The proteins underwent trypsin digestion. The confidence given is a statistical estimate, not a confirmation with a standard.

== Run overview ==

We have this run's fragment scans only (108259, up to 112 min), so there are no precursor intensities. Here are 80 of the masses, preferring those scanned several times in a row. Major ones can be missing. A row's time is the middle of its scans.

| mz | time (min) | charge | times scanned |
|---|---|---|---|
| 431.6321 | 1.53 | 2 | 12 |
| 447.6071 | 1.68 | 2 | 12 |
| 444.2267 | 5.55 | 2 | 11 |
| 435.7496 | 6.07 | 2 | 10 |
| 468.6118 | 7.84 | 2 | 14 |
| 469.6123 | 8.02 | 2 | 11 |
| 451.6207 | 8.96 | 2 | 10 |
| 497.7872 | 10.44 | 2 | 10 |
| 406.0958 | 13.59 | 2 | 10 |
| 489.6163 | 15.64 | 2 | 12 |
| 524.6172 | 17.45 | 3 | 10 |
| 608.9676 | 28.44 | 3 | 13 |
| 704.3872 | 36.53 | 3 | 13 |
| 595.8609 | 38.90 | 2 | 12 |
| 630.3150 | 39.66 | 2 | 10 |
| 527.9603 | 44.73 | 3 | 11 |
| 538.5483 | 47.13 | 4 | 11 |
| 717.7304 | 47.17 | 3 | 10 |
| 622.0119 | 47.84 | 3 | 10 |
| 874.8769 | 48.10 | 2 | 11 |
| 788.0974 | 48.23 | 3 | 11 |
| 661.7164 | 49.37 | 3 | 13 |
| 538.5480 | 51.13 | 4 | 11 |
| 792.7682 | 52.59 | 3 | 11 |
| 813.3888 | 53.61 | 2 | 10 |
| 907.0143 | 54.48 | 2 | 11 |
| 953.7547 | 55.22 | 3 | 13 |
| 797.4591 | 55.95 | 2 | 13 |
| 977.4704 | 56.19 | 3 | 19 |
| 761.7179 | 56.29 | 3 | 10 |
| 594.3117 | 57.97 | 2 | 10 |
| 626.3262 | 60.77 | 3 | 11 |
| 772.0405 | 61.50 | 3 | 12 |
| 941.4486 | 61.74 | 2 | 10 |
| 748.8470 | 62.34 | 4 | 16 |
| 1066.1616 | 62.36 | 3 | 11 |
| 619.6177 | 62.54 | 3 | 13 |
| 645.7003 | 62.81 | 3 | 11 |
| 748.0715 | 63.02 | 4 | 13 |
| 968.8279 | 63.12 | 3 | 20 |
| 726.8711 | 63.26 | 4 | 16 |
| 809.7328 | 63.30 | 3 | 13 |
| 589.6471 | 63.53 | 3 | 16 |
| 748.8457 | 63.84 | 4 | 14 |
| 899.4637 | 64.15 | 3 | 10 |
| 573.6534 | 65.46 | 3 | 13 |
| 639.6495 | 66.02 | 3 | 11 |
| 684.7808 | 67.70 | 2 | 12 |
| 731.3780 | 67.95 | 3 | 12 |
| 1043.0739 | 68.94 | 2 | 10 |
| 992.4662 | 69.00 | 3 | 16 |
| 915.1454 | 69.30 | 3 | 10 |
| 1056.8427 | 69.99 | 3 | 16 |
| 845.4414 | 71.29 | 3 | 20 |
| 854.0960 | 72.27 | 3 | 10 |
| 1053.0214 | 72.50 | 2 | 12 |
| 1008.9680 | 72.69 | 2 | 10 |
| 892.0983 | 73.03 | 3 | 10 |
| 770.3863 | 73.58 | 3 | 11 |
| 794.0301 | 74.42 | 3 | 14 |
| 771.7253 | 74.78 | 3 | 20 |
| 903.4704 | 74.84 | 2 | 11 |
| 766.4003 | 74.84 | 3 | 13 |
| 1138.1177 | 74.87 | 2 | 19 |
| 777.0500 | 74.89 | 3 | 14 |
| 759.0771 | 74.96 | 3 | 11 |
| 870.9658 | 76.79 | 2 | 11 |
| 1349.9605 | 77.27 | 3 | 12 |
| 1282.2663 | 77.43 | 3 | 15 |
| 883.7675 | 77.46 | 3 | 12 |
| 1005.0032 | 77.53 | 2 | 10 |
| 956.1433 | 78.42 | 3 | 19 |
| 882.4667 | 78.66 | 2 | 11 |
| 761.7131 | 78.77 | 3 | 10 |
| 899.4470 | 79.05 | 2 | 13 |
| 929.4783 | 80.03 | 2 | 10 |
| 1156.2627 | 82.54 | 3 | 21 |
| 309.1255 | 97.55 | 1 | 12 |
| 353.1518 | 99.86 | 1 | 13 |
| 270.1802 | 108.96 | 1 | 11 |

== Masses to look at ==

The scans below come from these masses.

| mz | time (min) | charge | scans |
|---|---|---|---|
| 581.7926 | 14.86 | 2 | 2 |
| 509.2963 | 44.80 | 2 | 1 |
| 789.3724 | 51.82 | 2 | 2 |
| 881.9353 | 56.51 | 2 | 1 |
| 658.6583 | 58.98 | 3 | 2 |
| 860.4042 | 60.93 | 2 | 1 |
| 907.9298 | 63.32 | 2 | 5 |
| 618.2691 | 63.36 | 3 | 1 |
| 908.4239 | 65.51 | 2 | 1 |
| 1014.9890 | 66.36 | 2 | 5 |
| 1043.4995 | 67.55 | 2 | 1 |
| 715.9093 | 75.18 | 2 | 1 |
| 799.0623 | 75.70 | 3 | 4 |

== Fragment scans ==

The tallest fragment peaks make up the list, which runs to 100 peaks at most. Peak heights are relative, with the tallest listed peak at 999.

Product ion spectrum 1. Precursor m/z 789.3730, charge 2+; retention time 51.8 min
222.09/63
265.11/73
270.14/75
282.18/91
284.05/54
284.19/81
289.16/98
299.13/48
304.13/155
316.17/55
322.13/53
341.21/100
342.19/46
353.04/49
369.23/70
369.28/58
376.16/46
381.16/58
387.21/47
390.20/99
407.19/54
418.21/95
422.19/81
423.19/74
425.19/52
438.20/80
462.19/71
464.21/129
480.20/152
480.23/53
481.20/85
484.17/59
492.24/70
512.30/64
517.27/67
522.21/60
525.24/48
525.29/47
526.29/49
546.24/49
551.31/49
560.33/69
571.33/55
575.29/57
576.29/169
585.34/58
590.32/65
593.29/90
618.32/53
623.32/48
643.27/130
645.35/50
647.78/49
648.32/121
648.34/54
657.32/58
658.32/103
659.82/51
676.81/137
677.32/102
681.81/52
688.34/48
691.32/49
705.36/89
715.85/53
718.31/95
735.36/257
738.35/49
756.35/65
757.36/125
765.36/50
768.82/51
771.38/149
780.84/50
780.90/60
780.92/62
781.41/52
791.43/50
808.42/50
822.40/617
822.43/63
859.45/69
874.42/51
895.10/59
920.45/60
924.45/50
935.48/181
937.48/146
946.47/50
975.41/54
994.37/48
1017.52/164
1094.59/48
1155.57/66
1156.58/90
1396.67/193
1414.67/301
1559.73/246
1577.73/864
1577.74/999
Top hit: YTGTGYLSSALAMDK (prob. 99%)
Assigned peaks: 1577.73 [precursor], 822.40 [y8], 1414.67 [y14], 735.36 [y7], 1396.67 [y14-H2O], 935.48 [y9], 304.13 [b3-H2O], 480.20 [b5], 643.27 [b6], 464.21 [y4], 648.32 [y13-H2O^2], 1156.58 [y11+i], 423.19 [b4], 265.11 [b2], 462.19 [b5-H2O], 1155.57 [y11], 756.35 [b7], 657.32 [y13^2], 316.17 [int(LAM)], 648.34 [y6], 738.35 [b7-H2O], 376.16 [y3-NH3]

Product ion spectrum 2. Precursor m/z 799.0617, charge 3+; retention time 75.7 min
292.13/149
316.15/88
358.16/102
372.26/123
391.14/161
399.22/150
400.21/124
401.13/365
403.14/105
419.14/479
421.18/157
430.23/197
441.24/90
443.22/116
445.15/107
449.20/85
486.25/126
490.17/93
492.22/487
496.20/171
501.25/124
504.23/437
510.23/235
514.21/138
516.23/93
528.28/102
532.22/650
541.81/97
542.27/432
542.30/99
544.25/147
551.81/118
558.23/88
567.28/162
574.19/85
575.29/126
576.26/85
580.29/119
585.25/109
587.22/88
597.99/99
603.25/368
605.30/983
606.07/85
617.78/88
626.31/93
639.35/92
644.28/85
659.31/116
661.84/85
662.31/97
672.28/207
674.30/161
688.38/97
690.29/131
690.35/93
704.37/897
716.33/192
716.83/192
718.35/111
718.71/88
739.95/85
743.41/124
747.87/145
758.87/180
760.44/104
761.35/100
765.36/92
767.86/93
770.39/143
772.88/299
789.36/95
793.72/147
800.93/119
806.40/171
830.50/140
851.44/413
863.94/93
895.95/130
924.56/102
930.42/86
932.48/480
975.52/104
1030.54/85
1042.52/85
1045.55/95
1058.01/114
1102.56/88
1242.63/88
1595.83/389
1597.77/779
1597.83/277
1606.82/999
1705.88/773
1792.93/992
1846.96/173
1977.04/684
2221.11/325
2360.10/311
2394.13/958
Top hit: SSDELASVLDGKDNLFVIAC(+57.02)NK (prob. 99%)
Assigned peaks: 1606.82 [y14], 1792.93 [y16], 605.30 [y5], 704.37 [y6], 1705.88 [y15], 1977.04 [y18], 532.22 [b5], 492.22 [y4], 932.48 [y17^2], 419.14 [b4], 504.23 [a5], 851.44 [y7], 603.25 [b6], 401.13 [b4-H2O], 2221.11 [y20], 772.88 [b15^2], 672.28 [b7-H2O], 716.33 [b14^2], 716.83 [b14^2+i], 1846.96 [y17-NH3], 421.18 [y3], 514.21 [b5-H2O], 690.29 [b7], 895.95 [b17^2], 659.31 [b13^2], 585.25 [b6-H2O], 789.36 [b8], 1102.56 [y20-NH3^2]

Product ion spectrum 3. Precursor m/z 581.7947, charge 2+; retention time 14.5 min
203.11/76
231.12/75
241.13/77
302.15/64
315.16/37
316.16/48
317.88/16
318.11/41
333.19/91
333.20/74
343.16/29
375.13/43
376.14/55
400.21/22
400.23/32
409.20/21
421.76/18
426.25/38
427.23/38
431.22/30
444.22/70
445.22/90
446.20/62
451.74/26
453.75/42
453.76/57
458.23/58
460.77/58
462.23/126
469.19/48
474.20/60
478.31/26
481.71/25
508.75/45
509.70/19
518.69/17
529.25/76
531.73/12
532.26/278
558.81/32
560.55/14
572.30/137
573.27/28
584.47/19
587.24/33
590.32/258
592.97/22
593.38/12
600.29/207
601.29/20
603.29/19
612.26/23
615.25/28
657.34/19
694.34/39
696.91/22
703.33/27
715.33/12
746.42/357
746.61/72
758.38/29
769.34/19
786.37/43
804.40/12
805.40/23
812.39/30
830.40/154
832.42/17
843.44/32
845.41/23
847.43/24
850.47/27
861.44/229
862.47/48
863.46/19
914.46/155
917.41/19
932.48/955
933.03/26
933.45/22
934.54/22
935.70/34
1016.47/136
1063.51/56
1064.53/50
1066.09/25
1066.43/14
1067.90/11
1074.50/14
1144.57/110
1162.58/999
Top hit: VMADGVKEWK (prob. 99%)
Assigned peaks: 1162.58 [precursor], 932.48 [y8], 746.42 [y6], 532.26 [y9^2], 590.32 [y4], 861.44 [y7], 914.46 [y8-H2O], 830.40 [b8], 1016.47 [b9], 462.23 [y3], 231.12 [b2], 333.20 [y2], 444.22 [y3-H2O], 302.15 [b3], 446.20 [a5], 474.20 [b5], 458.23 [y8-NH3^2], 1063.51 [y9], 316.16 [y2-NH3], 508.75 [b9^2], 318.11 [int(MAD)], 843.44 [y7-H2O], 431.22 [y7^2], 812.39 [b8-H2O], 343.16 [int(ADGV)], 573.27 [b6]

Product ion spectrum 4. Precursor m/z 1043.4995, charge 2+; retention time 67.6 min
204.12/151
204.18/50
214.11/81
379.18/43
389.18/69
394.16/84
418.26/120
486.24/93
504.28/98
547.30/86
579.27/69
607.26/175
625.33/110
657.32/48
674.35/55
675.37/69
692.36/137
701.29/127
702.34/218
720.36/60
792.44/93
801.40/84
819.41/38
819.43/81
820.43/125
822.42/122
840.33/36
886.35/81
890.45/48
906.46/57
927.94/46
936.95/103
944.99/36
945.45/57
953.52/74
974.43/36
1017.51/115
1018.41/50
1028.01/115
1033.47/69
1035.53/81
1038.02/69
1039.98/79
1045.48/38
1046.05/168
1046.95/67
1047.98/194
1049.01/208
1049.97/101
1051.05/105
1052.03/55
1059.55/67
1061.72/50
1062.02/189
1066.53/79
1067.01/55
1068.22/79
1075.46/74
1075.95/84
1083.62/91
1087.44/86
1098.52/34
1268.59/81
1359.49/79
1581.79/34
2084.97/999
Top hit: (+57.02)-GVYETLVSFDENQELTGK (prob. 75%); something unlisted (prob. 25%)
Assigned peaks: 702.34 [b6-H2O], 607.26 [b5], 692.36 [a6], 418.26 [y4], 936.95 [y16^2], 547.30 [y5], 214.11 [b2], 819.43 [b7], 1035.53 [b9-H2O], 675.37 [y6], 1033.47 [y9], 720.36 [b6], 906.46 [b8], 927.94 [y16-H2O^2]

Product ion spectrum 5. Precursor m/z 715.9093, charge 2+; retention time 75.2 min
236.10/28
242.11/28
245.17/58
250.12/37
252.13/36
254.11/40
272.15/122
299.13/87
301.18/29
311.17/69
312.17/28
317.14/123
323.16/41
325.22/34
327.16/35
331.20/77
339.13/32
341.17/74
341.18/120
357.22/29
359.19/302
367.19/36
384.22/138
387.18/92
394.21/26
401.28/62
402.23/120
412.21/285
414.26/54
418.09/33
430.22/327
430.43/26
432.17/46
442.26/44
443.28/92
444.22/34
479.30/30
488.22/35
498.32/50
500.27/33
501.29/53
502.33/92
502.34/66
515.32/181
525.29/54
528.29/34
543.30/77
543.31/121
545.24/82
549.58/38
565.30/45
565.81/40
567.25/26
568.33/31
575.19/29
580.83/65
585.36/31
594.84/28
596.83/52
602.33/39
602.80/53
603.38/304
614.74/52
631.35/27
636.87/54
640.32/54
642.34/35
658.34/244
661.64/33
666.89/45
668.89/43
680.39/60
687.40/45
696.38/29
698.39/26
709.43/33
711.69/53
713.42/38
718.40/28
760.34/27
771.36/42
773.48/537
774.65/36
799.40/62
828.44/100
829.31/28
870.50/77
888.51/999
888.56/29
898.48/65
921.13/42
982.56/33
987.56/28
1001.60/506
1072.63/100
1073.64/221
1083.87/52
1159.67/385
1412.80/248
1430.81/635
Top hit: TGISAIDGLTTLIR (prob. 99%)
Assigned peaks: 888.51 [y8], 1430.81 [precursor], 773.48 [y7], 1001.60 [y9], 1159.67 [y11], 430.22 [b5], 603.38 [y5], 359.19 [b4], 412.21 [b5-H2O], 658.34 [b7], 515.32 [a6], 543.31 [b6], 341.18 [b4-H2O], 828.44 [b9], 1072.63 [y10], 331.20 [a4], 870.50 [y8-H2O], 502.34 [y4], 401.28 [y3], 525.29 [b6-H2O], 640.32 [b7-H2O], 501.29 [y9^2], 585.36 [y5-H2O]

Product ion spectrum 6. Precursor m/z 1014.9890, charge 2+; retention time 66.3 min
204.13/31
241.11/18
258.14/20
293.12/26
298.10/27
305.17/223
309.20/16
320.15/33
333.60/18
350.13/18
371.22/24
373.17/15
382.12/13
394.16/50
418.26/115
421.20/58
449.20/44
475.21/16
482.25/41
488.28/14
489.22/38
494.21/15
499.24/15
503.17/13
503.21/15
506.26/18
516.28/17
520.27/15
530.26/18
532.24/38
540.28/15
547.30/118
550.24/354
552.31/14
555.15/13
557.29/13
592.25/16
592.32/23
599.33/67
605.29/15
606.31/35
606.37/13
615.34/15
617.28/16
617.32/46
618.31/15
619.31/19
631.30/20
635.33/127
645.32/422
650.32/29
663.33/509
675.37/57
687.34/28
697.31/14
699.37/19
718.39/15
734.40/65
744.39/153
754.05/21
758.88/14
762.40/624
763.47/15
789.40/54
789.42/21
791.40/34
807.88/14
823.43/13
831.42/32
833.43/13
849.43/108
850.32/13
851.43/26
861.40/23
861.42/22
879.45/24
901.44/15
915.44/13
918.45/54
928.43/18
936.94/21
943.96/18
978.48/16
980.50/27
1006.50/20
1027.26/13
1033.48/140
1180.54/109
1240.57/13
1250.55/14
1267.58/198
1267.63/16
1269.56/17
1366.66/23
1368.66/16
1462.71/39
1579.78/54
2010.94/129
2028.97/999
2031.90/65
Top hit: GVYETLVSFDENQELTGK (prob. 99%)
Assigned peaks: 2028.97 [precursor], 762.40 [b7], 663.33 [b6], 645.32 [b6-H2O], 550.24 [b5], 305.17 [y3], 1267.58 [y11], 744.39 [b7-H2O], 1033.48 [y9], 635.33 [a6], 547.30 [y5], 418.26 [y4], 1180.54 [y10], 849.43 [b8], 734.40 [a7], 675.37 [y6], 918.45 [y8], 789.40 [y7], 394.16 [int(YET)], 449.20 [b4], 1462.71 [y13-NH3], 532.24 [b5-H2O], 320.15 [b3], 831.42 [b8-H2O], 1366.66 [y12], 936.94 [y16^2], 928.43 [y16-NH3^2], 350.13 [int(SFD)], 978.48 [b9-H2O], 1250.55 [y11-NH3], 1240.57 [b11]

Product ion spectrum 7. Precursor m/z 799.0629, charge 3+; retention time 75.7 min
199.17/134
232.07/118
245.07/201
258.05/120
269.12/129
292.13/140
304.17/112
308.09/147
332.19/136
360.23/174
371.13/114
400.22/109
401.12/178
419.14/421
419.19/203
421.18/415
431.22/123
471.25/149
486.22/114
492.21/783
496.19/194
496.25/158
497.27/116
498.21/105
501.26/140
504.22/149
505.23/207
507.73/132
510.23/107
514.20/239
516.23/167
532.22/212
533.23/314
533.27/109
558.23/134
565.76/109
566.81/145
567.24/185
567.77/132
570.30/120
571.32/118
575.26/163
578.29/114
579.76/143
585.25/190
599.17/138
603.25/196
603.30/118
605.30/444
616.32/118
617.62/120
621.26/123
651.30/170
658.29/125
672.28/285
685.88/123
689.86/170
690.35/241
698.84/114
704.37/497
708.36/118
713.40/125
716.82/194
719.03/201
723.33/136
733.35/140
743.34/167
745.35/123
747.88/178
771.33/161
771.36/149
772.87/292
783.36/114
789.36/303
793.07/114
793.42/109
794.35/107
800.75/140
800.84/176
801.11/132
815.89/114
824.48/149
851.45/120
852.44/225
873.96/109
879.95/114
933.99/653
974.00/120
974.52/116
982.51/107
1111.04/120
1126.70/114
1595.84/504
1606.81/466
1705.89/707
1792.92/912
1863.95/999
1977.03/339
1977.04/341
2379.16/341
The same precursor as scan 2 and at about the same time. Shared peaks include scan 2's y4, y5, y6, y7, y14, y15, y16 and y18.
Top hit: SSDELASVLDGKDNLFVIAC(+57.02)NK (prob. 99%)
Assigned peaks: 1863.95 [y17], 1792.92 [y16], 492.21 [y4], 1705.89 [y15], 704.37 [y6], 1606.81 [y14], 605.30 [y5], 419.14 [b4], 421.18 [y3], 1977.04 [y18], 789.36 [b8], 772.87 [b15^2], 672.28 [b7-H2O], 532.22 [b5], 603.25 [b6], 585.25 [b6-H2O], 401.12 [b4-H2O], 360.23 [int(LFV)], 689.86 [y12^2], 575.26 [a6], 471.25 [int(KDNL)], 771.36 [b8-H2O], 851.45 [y7], 1111.04 [y20^2], 793.07 [precursor-H2O^3]

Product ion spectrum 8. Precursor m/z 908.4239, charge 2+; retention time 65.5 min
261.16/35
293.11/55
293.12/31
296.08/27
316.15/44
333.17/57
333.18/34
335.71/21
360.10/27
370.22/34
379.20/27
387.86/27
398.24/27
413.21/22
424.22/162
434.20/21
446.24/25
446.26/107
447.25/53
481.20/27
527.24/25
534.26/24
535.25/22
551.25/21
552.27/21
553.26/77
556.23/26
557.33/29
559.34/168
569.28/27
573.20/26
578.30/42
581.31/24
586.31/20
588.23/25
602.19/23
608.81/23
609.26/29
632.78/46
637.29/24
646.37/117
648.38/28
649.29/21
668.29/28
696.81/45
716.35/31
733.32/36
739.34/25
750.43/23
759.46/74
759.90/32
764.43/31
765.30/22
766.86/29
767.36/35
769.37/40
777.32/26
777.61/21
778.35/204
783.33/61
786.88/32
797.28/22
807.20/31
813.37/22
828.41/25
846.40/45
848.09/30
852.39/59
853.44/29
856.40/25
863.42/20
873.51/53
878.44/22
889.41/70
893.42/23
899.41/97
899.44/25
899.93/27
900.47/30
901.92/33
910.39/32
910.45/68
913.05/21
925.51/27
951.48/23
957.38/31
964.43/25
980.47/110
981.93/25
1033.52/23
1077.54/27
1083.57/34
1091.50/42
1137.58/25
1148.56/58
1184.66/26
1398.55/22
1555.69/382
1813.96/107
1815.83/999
Top hit: LFYQ(+0.98)DDC(+57.02)NLSLLEGK (prob. 98%)
Assigned peaks: 1815.83 [precursor], 1555.69 [y13], 778.35 [y13^2], 559.34 [y5], 424.22 [b3], 646.37 [y6], 446.26 [y4], 899.41 [precursor-H2O^2], 553.26 [b4], 759.46 [y7], 783.33 [b6], 1148.56 [y10], 873.51 [y8], 696.81 [y12^2], 316.15 [y3-NH3], 261.16 [b2], 333.18 [y3], 668.29 [b5], 1033.52 [y9], 535.25 [b4-H2O], 765.30 [b6-H2O]

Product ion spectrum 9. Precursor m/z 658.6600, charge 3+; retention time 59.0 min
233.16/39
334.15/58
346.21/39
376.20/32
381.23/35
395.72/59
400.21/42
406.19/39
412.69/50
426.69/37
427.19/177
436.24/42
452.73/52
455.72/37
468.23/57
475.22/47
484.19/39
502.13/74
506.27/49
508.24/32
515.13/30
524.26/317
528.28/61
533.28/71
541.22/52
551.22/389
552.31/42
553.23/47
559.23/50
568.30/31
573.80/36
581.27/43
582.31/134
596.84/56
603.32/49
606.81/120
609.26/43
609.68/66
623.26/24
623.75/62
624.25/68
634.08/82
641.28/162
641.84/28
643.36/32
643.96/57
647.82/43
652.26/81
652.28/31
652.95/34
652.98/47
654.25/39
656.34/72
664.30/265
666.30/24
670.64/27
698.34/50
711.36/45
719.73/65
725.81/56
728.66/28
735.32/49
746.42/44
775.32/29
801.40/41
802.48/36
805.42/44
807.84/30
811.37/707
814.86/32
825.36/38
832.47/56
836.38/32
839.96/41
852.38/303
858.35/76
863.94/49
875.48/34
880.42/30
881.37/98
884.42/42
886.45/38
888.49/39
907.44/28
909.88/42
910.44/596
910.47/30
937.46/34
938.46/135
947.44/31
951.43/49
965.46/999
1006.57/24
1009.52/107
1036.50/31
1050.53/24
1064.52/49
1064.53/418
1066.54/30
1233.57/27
Top hit: SLHTSDPNLVVFLDTC(+57.02)R (prob. 90%)
Assigned peaks: 965.46 [b9], 811.37 [y6], 910.44 [y7], 1064.53 [b10], 551.22 [y4], 524.26 [b10-NH3^2], 852.38 [b8], 664.30 [y5], 641.28 [b6], 582.31 [b11^2], 1009.52 [y8], 652.98 [precursor-NH3^3], 346.21 [int(VVF)], 406.19 [y6^2], 426.69 [b8^2], 455.72 [y7^2], 573.80 [b11-NH3^2], 937.46 [a9], 947.44 [b9-H2O]

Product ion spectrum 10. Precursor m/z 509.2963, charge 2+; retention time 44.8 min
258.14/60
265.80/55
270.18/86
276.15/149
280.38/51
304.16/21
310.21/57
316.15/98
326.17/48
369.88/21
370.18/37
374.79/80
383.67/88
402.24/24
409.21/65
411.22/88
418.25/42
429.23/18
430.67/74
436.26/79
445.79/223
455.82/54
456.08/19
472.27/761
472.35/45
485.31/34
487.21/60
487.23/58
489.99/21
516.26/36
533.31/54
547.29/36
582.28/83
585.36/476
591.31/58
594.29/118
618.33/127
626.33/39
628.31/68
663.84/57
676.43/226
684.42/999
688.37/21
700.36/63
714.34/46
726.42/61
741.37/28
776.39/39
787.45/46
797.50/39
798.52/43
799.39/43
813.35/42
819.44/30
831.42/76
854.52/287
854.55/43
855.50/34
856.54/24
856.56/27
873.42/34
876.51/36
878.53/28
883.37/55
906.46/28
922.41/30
Top hit: YGIVLPVEK (prob. 98%)
Assigned peaks: 684.42 [y6], 472.27 [y4], 585.36 [y5], 276.15 [y2], 270.18 [int(GIV)], 258.14 [y2-H2O], 854.55 [y8], 797.50 [y7]

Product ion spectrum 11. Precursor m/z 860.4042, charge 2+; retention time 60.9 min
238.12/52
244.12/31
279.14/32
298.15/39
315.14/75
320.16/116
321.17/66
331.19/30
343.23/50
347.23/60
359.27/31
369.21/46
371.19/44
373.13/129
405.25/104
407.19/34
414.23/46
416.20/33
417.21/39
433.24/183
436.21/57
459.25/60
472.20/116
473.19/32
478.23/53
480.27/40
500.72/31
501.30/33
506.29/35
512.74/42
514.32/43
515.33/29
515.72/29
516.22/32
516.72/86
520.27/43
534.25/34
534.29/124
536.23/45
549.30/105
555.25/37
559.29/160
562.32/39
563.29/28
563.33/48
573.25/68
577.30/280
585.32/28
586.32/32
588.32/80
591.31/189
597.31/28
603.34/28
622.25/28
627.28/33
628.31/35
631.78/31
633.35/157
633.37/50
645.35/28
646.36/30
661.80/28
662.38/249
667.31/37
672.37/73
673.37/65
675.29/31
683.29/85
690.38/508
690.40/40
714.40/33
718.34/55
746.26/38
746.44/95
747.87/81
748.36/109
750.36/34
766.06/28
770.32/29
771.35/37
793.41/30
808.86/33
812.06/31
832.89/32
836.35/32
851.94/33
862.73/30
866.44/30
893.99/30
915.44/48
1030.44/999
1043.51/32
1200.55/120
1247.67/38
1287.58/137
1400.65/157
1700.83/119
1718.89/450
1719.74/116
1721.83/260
Top hit: GVYISGLPYSFC(+57.02)NSR (prob. 99%)
Assigned peaks: 1030.44 [y8], 690.38 [b7], 577.30 [b6], 662.38 [a7], 433.24 [b4], 559.29 [b6-H2O], 1400.65 [y12], 1287.58 [y11], 1200.55 [y10], 320.16 [b3], 549.30 [a6], 405.25 [a4], 683.29 [y5], 672.37 [b7-H2O], 536.23 [y4], 520.27 [b5], 516.22 [y8^2+i], 515.72 [y8^2], 770.32 [y6]

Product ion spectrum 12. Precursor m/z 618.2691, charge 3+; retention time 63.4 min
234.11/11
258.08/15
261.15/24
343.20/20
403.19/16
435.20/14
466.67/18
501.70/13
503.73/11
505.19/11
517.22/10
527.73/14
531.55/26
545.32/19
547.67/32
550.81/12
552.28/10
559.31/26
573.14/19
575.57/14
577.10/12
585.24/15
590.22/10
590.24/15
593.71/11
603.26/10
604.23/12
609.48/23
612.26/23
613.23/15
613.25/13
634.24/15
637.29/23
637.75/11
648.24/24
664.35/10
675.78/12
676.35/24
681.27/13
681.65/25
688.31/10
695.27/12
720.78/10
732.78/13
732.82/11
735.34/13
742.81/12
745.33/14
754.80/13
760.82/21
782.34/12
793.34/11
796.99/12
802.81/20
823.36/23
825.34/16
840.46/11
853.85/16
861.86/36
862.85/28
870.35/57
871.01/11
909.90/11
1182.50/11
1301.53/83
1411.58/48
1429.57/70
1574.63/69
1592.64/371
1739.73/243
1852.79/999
Top hit: not identified

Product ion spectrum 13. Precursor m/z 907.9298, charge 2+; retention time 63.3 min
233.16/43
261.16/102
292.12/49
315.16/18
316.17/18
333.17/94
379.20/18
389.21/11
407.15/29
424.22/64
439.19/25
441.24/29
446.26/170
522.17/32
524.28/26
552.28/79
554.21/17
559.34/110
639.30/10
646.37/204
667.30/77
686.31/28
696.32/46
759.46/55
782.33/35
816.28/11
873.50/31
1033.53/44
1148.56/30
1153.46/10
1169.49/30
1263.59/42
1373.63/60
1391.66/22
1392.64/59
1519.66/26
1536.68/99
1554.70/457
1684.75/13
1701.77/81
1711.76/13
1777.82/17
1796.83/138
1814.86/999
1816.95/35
Against scan 8, this peptide measures about 0.99 Da lighter. Shared peaks include that scan's y3, y4, y5, y6, y7, y8, y9 and y10. Moved by the same mass, divided by the ion's charge: that scan's b4 to 552.28, b5 to 667.30, b6 to 782.33, y12^2 to 696.32, y13 to 1554.70.
Top hit: LFYQDDC(+57.02)NLSLLEGK (prob. 99%)
Assigned peaks: 1814.86 [precursor], 1554.70 [y13], 646.37 [y6], 446.26 [y4], 559.34 [y5], 261.16 [b2], 1536.68 [y13-H2O], 333.17 [y3], 1701.77 [y14], 552.28 [b4], 667.30 [b5], 424.22 [b3], 1373.63 [y12-H2O], 759.46 [y7], 696.32 [y12^2], 1033.53 [y9], 233.16 [a2], 1263.59 [y11], 782.33 [b6], 873.50 [y8], 1169.49 [b9], 1148.56 [y10], 407.15 [int(YQD)], 439.19 [int(FYQ)], 1391.66 [y12], 1684.75 [y14-NH3]

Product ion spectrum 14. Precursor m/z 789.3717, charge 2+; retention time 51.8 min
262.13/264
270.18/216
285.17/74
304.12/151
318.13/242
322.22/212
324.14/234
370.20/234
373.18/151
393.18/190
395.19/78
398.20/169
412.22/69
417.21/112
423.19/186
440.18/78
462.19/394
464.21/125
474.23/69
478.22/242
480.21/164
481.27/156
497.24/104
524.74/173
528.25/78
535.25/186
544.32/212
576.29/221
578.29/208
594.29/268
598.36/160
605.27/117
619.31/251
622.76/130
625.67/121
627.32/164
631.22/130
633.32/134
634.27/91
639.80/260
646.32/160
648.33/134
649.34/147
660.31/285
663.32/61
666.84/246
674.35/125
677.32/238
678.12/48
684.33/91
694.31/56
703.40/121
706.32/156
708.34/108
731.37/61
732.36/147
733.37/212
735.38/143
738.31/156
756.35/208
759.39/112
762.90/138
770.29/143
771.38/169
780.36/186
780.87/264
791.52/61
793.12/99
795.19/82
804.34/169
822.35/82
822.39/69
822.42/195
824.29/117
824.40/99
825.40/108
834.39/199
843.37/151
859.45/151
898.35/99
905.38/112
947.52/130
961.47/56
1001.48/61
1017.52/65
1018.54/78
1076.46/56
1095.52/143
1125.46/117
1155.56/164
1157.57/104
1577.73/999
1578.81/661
Same precursor as scan 1 and at about the same time. Shared peaks include that scan's b4, b5, b7, y4, y6, y8 and y11.
Top hit: YTGTGYLSSALAMDK (prob. 99%)
Assigned peaks: 1577.73 [precursor], 462.19 [b5-H2O], 262.13 [y2], 780.87 [precursor-NH3^2], 578.29 [y11^2], 756.35 [b7], 393.18 [y3], 423.19 [b4], 780.36 [precursor-H2O^2], 480.21 [b5], 1155.56 [y11], 304.12 [b3-H2O], 843.37 [b8], 735.38 [y7], 648.33 [y6], 464.21 [y4], 395.19 [a4], 822.39 [y8]

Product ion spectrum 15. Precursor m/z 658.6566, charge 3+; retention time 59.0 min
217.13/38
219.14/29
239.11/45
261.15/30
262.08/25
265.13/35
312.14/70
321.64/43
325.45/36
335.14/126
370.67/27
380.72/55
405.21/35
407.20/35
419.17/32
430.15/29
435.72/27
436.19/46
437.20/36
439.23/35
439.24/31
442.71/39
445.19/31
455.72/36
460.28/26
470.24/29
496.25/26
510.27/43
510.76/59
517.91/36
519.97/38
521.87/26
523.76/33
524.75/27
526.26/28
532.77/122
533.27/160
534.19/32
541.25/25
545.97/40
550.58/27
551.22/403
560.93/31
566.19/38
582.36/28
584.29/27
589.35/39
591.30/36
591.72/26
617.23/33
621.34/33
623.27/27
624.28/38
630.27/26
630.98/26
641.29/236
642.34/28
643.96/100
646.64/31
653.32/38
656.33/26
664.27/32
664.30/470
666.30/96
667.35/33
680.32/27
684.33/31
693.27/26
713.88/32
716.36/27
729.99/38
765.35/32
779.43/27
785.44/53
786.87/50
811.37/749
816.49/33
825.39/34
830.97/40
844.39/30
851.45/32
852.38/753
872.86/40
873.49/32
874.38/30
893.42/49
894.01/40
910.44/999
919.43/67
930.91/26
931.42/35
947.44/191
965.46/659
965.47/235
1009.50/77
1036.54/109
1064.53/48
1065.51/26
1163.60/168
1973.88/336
The same precursor as scan 9 and at about the same time. The peaks in common include scan 9's b8, b9, b10, y4, y5, y6, y7 and y7^2.
Top hit: SLHTSDPNLVVFLDTC(+57.02)R (prob. 99%)
Assigned peaks: 910.44 [y7], 852.38 [b8], 811.37 [y6], 664.30 [y5], 551.22 [y4], 641.29 [b6], 965.47 [b9], 947.44 [b9-H2O], 1163.60 [b11], 533.27 [b10^2+i], 335.14 [y2], 532.77 [b10^2], 1009.50 [y8], 312.14 [b6-H2O^2], 893.42 [y7-NH3], 1064.53 [b10], 436.19 [y3], 239.11 [int(HT)], 455.72 [y7^2], 439.23 [b4], 523.76 [b10-H2O^2], 667.35 [y11^2], 534.19 [y4-NH3], 419.17 [y3-NH3], 526.26 [b5], 623.27 [b6-H2O], 716.36 [y12-NH3^2], 496.25 [y8-H2O^2]

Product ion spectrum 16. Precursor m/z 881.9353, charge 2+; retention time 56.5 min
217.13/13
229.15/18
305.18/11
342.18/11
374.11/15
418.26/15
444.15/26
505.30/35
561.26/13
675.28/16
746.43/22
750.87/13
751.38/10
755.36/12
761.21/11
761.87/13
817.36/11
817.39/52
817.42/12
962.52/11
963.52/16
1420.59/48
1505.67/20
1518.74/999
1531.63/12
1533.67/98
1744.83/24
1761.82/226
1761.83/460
Top hit: MIPAC(+57.02)DLSEQISLASK (prob. 90%)
Assigned peaks: 1518.74 [y14], 505.30 [y5], 746.43 [y7], 418.26 [y4], 750.87 [y14-H2O^2], 217.13 [a2], 962.52 [y9], 305.18 [y3], 342.18 [b3]

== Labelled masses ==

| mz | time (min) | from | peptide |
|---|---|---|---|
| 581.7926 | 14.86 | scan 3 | VMADGVKEWK |
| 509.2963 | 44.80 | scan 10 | YGIVLPVEK |
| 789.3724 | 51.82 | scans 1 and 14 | YTGTGYLSSALAMDK |
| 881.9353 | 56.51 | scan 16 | MIPAC(+57.02)DLSEQISLASK |
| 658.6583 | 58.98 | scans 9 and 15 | SLHTSDPNLVVFLDTC(+57.02)R |
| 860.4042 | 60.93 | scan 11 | GVYISGLPYSFC(+57.02)NSR |
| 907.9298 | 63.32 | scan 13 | LFYQDDC(+57.02)NLSLLEGK |
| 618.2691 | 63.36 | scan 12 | not assigned |
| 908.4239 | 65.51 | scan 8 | LFYQ(+0.98)DDC(+57.02)NLSLLEGK |
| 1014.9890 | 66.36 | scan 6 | GVYETLVSFDENQELTGK |
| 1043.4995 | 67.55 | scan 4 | (+57.02)-GVYETLVSFDENQELTGK (uncertain) |
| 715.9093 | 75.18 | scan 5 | TGISAIDGLTTLIR |
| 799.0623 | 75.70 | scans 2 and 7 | SSDELASVLDGKDNLFVIAC(+57.02)NK |